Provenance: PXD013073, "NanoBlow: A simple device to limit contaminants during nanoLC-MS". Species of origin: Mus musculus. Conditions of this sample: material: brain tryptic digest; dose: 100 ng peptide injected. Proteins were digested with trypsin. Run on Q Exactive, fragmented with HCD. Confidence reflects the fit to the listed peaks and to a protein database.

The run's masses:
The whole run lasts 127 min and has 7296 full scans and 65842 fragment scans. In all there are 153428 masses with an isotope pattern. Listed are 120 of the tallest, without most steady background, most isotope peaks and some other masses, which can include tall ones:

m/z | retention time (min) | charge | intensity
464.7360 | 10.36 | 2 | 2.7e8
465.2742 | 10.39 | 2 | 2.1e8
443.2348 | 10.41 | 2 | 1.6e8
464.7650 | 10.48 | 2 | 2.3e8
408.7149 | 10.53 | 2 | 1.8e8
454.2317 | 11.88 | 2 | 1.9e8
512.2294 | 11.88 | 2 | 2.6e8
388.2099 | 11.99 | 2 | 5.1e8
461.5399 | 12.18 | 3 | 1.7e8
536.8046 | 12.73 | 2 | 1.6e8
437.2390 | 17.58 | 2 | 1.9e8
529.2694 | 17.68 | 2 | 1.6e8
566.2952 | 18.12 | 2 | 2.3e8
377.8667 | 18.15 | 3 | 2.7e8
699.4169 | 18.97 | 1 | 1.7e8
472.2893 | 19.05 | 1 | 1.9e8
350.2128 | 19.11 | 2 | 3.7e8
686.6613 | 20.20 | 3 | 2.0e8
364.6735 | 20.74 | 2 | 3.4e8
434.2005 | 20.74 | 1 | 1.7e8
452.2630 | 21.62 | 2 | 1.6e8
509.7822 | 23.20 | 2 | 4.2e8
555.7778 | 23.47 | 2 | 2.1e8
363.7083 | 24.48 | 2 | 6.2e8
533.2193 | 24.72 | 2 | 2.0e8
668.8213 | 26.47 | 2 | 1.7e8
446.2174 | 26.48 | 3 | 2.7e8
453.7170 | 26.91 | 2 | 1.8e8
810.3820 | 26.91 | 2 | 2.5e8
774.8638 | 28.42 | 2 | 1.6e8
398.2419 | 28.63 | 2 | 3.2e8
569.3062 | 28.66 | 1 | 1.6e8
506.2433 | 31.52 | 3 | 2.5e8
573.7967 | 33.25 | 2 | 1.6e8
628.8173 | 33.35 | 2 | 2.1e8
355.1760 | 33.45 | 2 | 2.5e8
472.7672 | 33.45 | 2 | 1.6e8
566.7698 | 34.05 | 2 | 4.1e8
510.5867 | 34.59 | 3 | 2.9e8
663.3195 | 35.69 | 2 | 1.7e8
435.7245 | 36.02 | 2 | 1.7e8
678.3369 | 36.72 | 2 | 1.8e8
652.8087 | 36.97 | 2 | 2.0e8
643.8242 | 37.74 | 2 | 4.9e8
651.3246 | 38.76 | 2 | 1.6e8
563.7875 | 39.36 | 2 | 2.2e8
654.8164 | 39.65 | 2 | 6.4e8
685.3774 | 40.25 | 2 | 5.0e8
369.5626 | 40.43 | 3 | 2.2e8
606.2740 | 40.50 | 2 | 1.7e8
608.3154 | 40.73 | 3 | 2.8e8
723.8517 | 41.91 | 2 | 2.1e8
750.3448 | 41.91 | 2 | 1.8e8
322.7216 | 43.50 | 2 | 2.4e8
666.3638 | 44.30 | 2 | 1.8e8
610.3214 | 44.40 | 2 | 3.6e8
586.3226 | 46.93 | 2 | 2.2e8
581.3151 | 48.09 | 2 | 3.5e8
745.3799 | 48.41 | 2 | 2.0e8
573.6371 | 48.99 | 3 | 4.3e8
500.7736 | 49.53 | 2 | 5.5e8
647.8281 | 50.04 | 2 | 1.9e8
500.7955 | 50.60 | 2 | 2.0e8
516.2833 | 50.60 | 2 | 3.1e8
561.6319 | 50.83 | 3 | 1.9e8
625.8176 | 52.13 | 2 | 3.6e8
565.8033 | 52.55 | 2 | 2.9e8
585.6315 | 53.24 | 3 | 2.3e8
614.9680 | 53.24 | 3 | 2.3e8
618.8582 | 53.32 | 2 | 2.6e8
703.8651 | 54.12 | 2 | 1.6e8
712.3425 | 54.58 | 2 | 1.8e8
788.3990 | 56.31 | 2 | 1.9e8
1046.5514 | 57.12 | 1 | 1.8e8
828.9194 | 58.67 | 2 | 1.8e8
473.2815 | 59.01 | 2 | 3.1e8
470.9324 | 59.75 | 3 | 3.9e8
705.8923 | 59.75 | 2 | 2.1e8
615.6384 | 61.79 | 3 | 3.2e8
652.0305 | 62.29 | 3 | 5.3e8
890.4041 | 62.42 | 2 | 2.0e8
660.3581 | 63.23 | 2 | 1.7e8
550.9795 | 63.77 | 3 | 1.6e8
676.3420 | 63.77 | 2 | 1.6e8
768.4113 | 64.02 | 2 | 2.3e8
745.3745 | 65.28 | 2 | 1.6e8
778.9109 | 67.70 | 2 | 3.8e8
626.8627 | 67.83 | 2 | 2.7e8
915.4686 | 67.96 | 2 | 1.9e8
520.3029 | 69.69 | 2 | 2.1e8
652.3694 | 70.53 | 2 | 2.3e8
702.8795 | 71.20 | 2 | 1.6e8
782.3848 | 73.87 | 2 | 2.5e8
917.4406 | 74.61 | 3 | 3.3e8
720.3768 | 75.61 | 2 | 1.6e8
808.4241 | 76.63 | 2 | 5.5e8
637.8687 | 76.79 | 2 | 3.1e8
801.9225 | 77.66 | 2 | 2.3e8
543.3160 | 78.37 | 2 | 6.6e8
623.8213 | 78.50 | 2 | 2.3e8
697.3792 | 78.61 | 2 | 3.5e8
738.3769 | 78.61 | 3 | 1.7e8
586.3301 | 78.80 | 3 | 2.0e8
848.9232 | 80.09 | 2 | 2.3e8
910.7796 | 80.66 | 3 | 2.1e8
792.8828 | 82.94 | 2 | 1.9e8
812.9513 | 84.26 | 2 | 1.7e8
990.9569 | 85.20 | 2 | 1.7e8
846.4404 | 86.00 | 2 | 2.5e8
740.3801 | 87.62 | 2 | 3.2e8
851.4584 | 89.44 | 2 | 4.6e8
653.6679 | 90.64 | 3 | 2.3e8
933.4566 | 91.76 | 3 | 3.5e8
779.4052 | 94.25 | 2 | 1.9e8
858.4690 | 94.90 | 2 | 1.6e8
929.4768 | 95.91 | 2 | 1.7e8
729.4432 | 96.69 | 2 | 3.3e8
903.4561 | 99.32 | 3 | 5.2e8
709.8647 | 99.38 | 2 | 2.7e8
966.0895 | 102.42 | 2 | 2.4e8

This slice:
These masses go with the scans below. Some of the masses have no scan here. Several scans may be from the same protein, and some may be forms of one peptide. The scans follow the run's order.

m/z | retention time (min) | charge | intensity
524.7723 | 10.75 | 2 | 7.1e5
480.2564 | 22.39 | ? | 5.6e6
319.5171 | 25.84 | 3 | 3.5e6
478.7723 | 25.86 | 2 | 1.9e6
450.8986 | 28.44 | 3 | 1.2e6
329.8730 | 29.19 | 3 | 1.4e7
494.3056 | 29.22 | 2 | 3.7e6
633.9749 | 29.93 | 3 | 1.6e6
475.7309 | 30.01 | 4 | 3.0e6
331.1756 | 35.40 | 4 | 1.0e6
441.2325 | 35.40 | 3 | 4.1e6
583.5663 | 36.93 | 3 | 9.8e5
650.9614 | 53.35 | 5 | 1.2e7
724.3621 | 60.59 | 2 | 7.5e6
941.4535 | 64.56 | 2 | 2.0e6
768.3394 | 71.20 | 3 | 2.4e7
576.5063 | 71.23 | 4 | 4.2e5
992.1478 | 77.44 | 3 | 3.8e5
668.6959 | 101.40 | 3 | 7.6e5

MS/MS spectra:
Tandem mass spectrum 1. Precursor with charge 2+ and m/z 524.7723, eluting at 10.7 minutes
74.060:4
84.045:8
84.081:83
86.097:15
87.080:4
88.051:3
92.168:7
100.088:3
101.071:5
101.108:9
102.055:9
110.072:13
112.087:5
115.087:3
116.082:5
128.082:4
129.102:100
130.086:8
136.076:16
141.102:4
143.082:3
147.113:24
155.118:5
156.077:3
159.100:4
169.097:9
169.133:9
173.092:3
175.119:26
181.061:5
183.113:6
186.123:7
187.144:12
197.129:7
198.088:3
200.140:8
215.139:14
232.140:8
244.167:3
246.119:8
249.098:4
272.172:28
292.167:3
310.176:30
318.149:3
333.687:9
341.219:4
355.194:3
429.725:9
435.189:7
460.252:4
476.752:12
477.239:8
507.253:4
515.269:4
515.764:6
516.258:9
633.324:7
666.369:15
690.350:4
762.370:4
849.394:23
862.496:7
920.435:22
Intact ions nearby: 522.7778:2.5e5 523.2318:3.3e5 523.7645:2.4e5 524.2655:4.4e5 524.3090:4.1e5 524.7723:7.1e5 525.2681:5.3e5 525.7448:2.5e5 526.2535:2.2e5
Interpreted peaks: imm E-H2O at 84.045; imm K-NH3 at 84.081; imm L/I at 86.097; a1 at 101.108; imm E at 102.055; imm R-NH3 at 112.087; y1 at 175.119; b2-NH3 at 183.113; b2 at 200.140; precursor-H2O++ at 515.764; precursor-NH3++ at 516.258; y5 at 633.324; y6 at 762.370; y7 at 849.394; y8 at 920.435
Peptide call: KASESELER
Est. probability: 85%
Protein: Plectin (Plec, Q9QXS1)

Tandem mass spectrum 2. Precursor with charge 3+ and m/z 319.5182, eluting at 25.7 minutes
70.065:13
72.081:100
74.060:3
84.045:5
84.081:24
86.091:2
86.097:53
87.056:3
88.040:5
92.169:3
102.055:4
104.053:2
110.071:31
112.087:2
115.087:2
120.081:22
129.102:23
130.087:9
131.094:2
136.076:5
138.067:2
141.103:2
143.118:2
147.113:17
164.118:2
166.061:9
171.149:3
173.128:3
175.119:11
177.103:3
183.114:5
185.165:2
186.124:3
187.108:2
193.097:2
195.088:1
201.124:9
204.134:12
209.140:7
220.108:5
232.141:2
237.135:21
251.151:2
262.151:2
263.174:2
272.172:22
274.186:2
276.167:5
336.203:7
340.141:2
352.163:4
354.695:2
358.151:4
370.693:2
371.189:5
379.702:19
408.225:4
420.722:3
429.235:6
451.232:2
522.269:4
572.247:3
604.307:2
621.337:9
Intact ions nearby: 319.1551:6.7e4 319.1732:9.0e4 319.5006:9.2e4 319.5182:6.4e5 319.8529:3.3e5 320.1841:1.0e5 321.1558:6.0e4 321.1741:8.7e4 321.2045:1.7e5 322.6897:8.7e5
Interpreted peaks: imm V at 72.081; y1++ at 74.060; imm K-NH3 at 84.081; imm N at 87.056; imm H at 110.071; imm F at 120.081; y1-H2O at 129.102; y1-NH3 at 130.087; y1 at 147.113; a2 at 171.149; y2-H2O at 186.124; y2-NH3 at 187.108; y2 at 204.134; int(VH-CO) at 209.140; int(VH) at 237.135; b3 at 336.203; y7-NH3++ at 371.189; y7++ at 379.702; y4 at 408.225; y8-NH3++ at 420.722; y8++ at 429.235; y5 at 522.269; y6-NH3 at 604.307; y6 at 621.337
Peptide call: VVHVNGFGK
Est. probability: 99%
Protein: Dihydrolipoyl dehydrogenase, mitochondrial (Dld, O08749)

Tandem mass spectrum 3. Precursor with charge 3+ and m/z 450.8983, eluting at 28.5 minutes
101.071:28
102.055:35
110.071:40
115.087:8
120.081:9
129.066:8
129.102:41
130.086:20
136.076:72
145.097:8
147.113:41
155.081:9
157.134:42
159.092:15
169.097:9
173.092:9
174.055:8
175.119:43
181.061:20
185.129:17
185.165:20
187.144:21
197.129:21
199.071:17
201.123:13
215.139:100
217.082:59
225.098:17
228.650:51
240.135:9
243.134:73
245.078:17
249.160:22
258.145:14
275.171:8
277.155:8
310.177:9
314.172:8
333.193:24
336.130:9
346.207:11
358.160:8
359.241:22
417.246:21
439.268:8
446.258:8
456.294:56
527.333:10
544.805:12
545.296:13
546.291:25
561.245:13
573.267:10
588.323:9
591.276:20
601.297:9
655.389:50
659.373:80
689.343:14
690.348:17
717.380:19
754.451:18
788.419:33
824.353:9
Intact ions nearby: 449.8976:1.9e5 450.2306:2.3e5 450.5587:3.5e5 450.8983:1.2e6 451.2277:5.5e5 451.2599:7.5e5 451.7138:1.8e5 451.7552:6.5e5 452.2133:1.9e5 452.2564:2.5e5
Interpreted peaks: imm Q at 101.071; imm E at 102.055; imm H at 110.071; y1 at 175.119; a2 at 217.082; y4++ at 228.650; int(AAP) at 240.135; b2 at 245.078; y3 at 359.241; y4-NH3 at 439.268; y9++ at 446.258; y4 at 456.294; y5 at 527.333; y11-H2O++ at 544.805; y11-NH3++ at 545.296; y7 at 655.389; y8 at 754.451; b8 at 824.353
Peptide call: DEQSHVGAAPALR
Est. probability: 99%
Protein: Capping protein inhibiting regulator of actin like (Cracdl, E9Q3M9)

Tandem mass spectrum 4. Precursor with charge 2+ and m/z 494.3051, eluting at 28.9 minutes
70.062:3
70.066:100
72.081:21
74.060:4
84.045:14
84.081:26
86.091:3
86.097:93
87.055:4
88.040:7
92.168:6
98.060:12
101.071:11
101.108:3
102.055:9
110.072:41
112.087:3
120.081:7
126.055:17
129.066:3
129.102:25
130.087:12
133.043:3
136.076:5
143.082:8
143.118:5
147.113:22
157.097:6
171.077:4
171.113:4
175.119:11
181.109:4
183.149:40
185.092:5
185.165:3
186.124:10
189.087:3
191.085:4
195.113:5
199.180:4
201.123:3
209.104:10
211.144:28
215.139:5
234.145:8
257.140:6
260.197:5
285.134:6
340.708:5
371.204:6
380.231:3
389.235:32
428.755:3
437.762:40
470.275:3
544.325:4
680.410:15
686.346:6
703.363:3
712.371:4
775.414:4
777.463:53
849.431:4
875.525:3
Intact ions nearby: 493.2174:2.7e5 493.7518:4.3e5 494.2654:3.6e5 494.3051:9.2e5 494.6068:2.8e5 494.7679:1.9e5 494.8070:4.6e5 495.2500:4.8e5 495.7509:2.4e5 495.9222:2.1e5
Interpreted peaks: imm P at 70.066; imm V at 72.081; imm K-NH3 at 84.081; imm L/I at 86.097; imm K at 101.108; imm H at 110.072; y1-H2O at 129.102; y1-NH3 at 130.087; y1 at 147.113; a2 at 183.149; int(PP) at 195.113; b2 at 211.144; y2 at 234.145; y6++ at 340.708; y3 at 371.204; y7-H2O++ at 380.231; y7++ at 389.235; y8-H2O++ at 428.755; y8++ at 437.762; y4 at 470.275; int(PPLVH) at 544.325; y6 at 680.410; y7 at 777.463
Peptide call: IPPPLVHSK
Est. probability: 99%
Protein: Creatine kinase U-type, mitochondrial (Ckmt1, P30275)

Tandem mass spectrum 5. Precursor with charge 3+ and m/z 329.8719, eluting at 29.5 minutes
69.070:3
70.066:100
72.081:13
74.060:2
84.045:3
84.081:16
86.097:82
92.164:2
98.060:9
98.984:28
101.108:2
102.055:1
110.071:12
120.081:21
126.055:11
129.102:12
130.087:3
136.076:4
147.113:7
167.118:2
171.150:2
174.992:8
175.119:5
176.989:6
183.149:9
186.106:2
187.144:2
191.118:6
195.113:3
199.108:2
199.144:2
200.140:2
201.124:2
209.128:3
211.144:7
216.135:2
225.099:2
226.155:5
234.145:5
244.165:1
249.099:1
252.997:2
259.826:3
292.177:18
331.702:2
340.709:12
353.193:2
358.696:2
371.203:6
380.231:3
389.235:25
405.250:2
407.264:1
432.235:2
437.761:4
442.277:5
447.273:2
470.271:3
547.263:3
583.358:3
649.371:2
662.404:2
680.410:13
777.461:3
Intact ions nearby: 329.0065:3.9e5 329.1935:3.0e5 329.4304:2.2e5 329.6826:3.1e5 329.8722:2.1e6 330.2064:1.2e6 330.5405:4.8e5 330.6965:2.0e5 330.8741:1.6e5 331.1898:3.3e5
The same neutral mass as scan 4, in a different charge state. Shared peaks include scan 4's y2, y3, y4, y6, y6++, y7, y7++ and y8++.
Interpreted peaks: imm P at 70.066; imm V at 72.081; y1++ at 74.060; imm K-NH3 at 84.081; imm L/I at 86.097; imm K at 101.108; imm H at 110.071; y1-H2O at 129.102; y1-NH3 at 130.087; y1 at 147.113; int(PP-CO) at 167.118; a2 at 183.149; y3++ at 186.106; int(PP) at 195.113; b2 at 211.144; y2-H2O at 216.135; int(HS) at 225.099; y2 at 234.145; y7+++ at 259.826; y8+++ at 292.177; y6-H2O++ at 331.702; y6++ at 340.709; y3-H2O at 353.193; y3 at 371.203; y7-H2O++ at 380.231; y7++ at 389.235; b4 at 405.250; int(PPLV) at 407.264; y8++ at 437.761; int(PLVH) at 447.273; y4 at 470.271; y5 at 583.358; y6-H2O at 662.404; y6 at 680.410; y7 at 777.461
Peptide call: IPPPLVHSK
Est. probability: 99%
Protein: Creatine kinase U-type, mitochondrial (Ckmt1, P30275)

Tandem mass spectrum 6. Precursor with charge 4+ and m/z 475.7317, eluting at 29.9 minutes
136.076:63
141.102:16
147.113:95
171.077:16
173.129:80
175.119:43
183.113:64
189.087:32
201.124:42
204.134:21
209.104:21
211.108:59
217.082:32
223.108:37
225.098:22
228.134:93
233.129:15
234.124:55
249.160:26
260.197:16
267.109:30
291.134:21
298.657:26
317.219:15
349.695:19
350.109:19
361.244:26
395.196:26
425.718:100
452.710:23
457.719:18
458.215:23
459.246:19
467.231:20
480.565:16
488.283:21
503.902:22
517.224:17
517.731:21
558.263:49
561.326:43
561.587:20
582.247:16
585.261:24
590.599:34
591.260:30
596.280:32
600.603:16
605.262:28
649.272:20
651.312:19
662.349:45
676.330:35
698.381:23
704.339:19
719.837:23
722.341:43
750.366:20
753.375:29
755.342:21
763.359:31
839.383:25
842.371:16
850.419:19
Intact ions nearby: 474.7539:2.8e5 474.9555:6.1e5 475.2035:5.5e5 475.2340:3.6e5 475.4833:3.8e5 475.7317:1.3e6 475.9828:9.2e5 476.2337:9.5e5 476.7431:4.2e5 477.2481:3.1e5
Interpreted peaks: imm Y at 136.076; y1 at 147.113; b2-NH3 at 211.108; b2 at 228.134; y2 at 260.197; y6++ at 349.695; y3 at 361.244; y14+++ at 558.263; y5 at 561.326; b15+++ at 585.261; y15+++ at 596.280; y11++ at 651.312; y6 at 698.381; y12++ at 719.837; y13++ at 763.359
Peptide call: LNFSHGTH[+15.9949]EYHAETIK
Est. probability: 50%
Competing matches: LNFSH[+15.9949]GTHEYHAETIK (prob. 15%)
These differ only in where the modification sits.
Protein: Pyruvate kinase PKM (Pkm, P52480), if the peptide is right

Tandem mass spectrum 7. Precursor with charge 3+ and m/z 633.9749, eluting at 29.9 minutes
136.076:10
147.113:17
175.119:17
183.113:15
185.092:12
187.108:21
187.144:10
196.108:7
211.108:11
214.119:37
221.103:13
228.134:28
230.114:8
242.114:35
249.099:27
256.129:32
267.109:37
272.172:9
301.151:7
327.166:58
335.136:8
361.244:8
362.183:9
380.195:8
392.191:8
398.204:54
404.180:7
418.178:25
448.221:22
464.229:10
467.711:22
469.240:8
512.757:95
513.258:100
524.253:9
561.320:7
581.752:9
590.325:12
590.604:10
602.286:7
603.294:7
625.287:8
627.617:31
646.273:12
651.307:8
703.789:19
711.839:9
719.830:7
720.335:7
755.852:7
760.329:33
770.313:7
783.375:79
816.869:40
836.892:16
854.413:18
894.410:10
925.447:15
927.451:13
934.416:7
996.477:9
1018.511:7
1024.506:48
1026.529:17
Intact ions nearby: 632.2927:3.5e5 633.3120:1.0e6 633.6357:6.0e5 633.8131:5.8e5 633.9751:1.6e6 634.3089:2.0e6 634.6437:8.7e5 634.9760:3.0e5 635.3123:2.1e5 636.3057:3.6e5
Interpreted peaks: imm Y at 136.076; y1 at 147.113; b2-NH3 at 211.108; b2 at 228.134; y3 at 361.244; y5 at 561.320; y11++ at 651.307; y12++ at 719.830; y12++ iso1 at 720.335; y14++ at 836.892; b8 at 894.410
Peptide call: LNFSHGTHEYH[+15.9949]AETIK
Est. probability: 20%
Competing matches: LNFSHGTH[+15.9949]EYHAETIK (prob. 15%)
These differ only in where the modification sits.
Protein: Pyruvate kinase PKM (Pkm, P52480), if the peptide is right

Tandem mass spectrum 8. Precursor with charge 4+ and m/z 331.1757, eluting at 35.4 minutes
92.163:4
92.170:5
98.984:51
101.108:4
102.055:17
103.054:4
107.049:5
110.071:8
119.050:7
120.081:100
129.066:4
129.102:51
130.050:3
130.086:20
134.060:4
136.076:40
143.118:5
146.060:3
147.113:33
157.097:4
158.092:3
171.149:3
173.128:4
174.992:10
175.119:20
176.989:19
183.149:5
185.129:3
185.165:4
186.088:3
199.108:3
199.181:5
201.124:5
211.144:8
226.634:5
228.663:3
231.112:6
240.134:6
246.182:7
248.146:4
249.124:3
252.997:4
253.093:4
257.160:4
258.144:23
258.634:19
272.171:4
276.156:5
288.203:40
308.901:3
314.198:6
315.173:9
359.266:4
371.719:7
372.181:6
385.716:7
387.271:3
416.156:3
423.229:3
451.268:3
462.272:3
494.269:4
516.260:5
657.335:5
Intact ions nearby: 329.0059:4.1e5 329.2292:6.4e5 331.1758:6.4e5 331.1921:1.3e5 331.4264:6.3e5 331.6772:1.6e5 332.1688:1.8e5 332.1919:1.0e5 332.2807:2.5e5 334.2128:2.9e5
Interpreted peaks: imm K at 101.108; imm E at 102.055; imm H at 110.071; imm F at 120.081; y1-H2O at 129.102; y1-NH3 at 130.086; imm Y at 136.076; y1 at 147.113; y2-H2O at 258.144; y2 at 276.156; b6++ at 385.716; int(DHY) at 416.156; y3 at 423.229; b4 at 494.269; b5 at 657.335
Peptide call: LKDHYLEFEK
Est. probability: 99%
Protein: PH and SEC7 domain-containing protein 3 (Psd3, Q2PFD7)

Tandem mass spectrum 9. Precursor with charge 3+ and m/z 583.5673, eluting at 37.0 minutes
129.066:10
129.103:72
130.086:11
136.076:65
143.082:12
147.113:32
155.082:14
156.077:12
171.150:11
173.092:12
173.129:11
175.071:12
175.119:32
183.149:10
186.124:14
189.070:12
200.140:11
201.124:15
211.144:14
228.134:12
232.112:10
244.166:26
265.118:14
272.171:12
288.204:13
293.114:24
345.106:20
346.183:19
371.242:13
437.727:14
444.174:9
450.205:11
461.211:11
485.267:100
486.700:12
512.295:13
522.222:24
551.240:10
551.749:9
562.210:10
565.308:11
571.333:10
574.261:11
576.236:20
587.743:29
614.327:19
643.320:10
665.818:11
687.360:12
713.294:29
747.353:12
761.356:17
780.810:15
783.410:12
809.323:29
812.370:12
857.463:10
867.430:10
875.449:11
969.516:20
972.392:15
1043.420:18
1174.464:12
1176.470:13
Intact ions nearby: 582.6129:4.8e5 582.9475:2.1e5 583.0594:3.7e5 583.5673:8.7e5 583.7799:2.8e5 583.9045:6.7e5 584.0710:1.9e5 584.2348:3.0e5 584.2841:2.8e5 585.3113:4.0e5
Interpreted peaks: y1 at 175.119; b2 at 189.070; int(DDN) at 345.106; y3 at 346.183; y4 at 461.211; y8++ at 486.700; y9++ at 522.222; y5 at 576.236; y10++ at 587.743; y6 at 713.294; y14++ at 780.810; y15++ at 809.323; y7 at 812.370; y8 at 972.392; y9 at 1043.420; y10 at 1174.464
Peptide call: MGGDDVMAC[+57.0215]VHDDNGR
Est. probability: 99%
Protein: DOMON domain-containing protein FRRS1L (Frrs1l, B1AXV0)

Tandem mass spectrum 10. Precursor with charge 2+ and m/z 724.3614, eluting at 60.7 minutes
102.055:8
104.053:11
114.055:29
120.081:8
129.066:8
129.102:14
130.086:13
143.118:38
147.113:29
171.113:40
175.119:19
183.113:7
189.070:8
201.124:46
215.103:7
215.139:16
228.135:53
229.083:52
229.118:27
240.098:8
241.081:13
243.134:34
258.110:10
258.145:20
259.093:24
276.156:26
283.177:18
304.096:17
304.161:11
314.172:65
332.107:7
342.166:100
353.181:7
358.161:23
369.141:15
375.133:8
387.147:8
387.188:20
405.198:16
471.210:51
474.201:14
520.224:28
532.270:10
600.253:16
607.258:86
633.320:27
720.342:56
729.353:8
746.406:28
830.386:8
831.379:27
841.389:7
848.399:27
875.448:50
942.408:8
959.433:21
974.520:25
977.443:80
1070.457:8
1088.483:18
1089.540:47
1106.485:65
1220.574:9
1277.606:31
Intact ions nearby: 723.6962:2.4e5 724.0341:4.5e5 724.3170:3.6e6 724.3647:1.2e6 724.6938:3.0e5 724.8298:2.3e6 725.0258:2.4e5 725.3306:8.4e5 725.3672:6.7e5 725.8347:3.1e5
Interpreted peaks: imm E at 102.055; imm M at 104.053; a2 at 143.118; b2 at 171.113; y1 at 175.119; b3 at 228.135; int(GMD) at 304.096; y2 at 304.161; int(VEE) at 358.161; int(AGMD) at 375.133; b5 at 474.201; y4 at 532.270; y5 at 633.320; y6 at 746.406; y7 at 875.448; y8 at 974.520; y9 at 1089.540; y10 at 1220.574; y11 at 1277.606
Peptide call: VAGMDVELTVEER
Est. probability: 99%
Protein: 14-3-3 protein epsilon (Ywhae, P62259)

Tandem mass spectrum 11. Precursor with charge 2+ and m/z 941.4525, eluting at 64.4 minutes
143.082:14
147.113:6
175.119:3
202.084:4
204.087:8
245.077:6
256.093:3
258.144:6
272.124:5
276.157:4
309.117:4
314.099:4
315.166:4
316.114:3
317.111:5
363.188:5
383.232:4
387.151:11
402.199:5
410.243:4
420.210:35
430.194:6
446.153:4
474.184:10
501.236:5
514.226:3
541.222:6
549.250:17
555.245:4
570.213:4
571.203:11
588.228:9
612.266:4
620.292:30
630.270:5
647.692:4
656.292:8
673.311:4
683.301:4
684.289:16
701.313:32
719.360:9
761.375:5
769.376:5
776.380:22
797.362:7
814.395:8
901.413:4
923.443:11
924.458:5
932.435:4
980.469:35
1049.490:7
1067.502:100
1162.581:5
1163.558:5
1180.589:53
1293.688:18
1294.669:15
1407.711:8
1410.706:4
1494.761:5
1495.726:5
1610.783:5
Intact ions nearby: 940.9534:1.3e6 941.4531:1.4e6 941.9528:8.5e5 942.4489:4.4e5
Interpreted peaks: no ion series assigned
Peptide call: unidentified

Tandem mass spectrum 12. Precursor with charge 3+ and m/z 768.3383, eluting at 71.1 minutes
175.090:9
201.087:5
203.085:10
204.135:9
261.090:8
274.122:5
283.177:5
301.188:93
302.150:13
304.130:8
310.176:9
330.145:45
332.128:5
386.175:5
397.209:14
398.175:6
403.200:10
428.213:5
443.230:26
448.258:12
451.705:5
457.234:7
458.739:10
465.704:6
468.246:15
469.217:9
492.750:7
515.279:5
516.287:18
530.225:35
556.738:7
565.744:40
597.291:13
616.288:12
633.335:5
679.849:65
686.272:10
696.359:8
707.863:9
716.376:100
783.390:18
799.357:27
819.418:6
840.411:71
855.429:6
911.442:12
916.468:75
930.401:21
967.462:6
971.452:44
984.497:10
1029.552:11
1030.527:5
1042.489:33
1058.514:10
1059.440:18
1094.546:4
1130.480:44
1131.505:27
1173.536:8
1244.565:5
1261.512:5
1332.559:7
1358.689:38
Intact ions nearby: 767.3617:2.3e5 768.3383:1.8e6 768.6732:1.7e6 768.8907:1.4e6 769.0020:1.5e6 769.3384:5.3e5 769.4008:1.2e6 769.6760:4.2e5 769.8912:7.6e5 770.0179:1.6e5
Interpreted peaks: int(AMA) at 274.122; y2 at 310.176; int(MEA) at 332.128; y3 at 397.209; b9++ at 465.704; y4 at 468.246; b10++ at 530.225; b11-H2O++ at 556.738; b11++ at 565.744; y5 at 597.291; b7 at 686.272; y6 at 696.359; y7 at 783.390; b8 at 799.357; y8 at 840.411; b9 at 930.401; y9 at 971.452; y10 at 1042.489; b10 at 1059.440; b11 at 1130.480; y11 at 1173.536; y12 at 1244.565; b12 at 1261.512; b13 at 1332.559
Peptide call: ASSHSTDLMEAMAMGSVEASYK
Est. probability: 99%
Protein: Isoform M1 of Pyruvate kinase PKM (Pkm, P52480-2)

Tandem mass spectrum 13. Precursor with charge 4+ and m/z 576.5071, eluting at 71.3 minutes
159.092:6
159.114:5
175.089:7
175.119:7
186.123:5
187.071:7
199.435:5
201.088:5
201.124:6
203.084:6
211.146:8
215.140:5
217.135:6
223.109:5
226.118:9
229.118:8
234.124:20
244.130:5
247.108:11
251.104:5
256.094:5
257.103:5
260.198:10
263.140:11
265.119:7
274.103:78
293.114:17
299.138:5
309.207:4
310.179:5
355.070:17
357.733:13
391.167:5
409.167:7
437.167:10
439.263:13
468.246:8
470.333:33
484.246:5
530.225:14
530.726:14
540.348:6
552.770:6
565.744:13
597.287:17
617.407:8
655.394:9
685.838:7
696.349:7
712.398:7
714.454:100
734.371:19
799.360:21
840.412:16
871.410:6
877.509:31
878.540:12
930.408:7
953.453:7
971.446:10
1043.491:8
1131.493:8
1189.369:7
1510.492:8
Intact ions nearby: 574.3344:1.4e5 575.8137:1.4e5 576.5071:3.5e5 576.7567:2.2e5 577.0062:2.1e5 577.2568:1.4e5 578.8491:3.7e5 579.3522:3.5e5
The same neutral mass as scan 12, at another charge and at about the same time. Shared peaks include scan 12's b10++, b11++, y2, y4, y5, y6, y8 and y9.
Interpreted peaks: y2 at 310.179; y4 at 468.246; b10++ at 530.225; b10++ iso1 at 530.726; b11++ at 565.744; y5 at 597.287; y6 at 696.349; b8 at 799.360; y8 at 840.412; b9 at 930.408; y9-H2O at 953.453; y9 at 971.446
Peptide call: ASSHSTDLMEAMAMGSVEASYK
Est. probability: 90%
Protein: Isoform M1 of Pyruvate kinase PKM (Pkm, P52480-2)
Apparently also in the isolation window: SGEYPFPLIK, 2+, precursor 575.81. Ions: y2 at 260.198; b3 at 274.103; b4 at 437.167; y4 at 470.333; y5 at 617.407; y6 at 714.454

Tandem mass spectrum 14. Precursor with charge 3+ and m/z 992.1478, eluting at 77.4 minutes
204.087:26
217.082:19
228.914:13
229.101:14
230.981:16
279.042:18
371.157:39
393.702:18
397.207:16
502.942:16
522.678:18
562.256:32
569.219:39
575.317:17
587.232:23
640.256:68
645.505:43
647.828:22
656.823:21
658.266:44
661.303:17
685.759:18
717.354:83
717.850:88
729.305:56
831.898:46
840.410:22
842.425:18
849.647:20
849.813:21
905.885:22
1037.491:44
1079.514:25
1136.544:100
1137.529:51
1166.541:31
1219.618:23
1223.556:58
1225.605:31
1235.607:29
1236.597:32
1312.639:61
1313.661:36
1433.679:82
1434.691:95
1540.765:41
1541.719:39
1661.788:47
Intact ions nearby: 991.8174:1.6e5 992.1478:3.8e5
Interpreted peaks: int(PLGE) at 397.207; b14-H2O++ at 647.828; b14++ at 656.823; y13++ at 717.354; y13++ iso1 at 717.850; y9 at 1037.491; y10 at 1166.541; y11 at 1223.556; b13 at 1225.605; b14 at 1312.639; y13 at 1433.679; y13 iso1 at 1434.691; b16 at 1540.765; y15 at 1661.788
Peptide call: APSERPGTSAGTLSPMPLGESGEDDVFLR selected as M+1
Est. probability: 60%
Protein: PH and SEC7 domain-containing protein 3 (Psd3, Q2PFD7), if the peptide is right

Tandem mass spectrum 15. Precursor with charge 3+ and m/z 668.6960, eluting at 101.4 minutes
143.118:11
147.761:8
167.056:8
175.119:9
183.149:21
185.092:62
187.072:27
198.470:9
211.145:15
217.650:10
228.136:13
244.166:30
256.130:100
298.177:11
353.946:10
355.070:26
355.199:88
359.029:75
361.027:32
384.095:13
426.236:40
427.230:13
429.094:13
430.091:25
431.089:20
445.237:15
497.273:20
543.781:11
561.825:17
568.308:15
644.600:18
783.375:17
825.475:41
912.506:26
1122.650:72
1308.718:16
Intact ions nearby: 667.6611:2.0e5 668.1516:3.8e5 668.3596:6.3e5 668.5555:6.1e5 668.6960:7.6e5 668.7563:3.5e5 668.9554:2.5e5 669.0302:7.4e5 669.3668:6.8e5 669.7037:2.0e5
Interpreted peaks: int(PL-CO) at 183.149; b2 at 185.092; int(GE) at 187.072; int(PL) at 211.145; a3 at 228.136; y2 at 244.166; b3 at 256.130; int(PLS) at 298.177; b4 at 355.199; b5 at 426.236; b6 at 497.273; y10++ at 561.825; b7 at 568.308; y7 at 825.475; y8 at 912.506; y10 at 1122.650; y12 at 1308.718
Peptide call: [+42.0106]-AAAVAAAGAGEPLSPEELLPK
Est. probability: 99%
Protein: Mitochondrial import receptor subunit TOM22 homolog (Tomm22, Q9CPQ3)

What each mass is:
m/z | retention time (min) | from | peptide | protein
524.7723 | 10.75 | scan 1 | KASESELER | Plec
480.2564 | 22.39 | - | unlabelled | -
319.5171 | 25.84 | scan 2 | VVHVNGFGK | Dld
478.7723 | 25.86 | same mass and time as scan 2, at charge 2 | VVHVNGFGK | Dld
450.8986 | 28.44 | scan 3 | DEQSHVGAAPALR | Cracdl
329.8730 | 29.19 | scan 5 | IPPPLVHSK | Ckmt1
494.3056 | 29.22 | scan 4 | IPPPLVHSK | Ckmt1
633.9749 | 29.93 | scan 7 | LNFSHGTHEYH[+15.9949]AETIK (only a guess) | Pkm, if the peptide is right
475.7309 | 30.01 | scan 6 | LNFSHGTH[+15.9949]EYHAETIK (only a guess) | Pkm, if the peptide is right
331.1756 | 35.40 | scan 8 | LKDHYLEFEK | Psd3
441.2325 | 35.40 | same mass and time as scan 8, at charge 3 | LKDHYLEFEK | Psd3
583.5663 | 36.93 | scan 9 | MGGDDVMAC[+57.0215]VHDDNGR | Frrs1l
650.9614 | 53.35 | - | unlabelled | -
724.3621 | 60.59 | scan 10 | VAGMDVELTVEER | Ywhae
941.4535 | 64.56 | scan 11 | unlabelled | -
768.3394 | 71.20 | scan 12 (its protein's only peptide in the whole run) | ASSHSTDLMEAMAMGSVEASYK | Pkm (rests on one peptide)
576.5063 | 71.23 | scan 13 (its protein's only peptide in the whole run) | ASSHSTDLMEAMAMGSVEASYK | Pkm (rests on one peptide)
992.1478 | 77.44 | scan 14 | APSERPGTSAGTLSPMPLGESGEDDVFLR selected as M+1 (uncertain) | Psd3, if the peptide is right
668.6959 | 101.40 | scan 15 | [+42.0106]-AAAVAAAGAGEPLSPEELLPK | Tomm22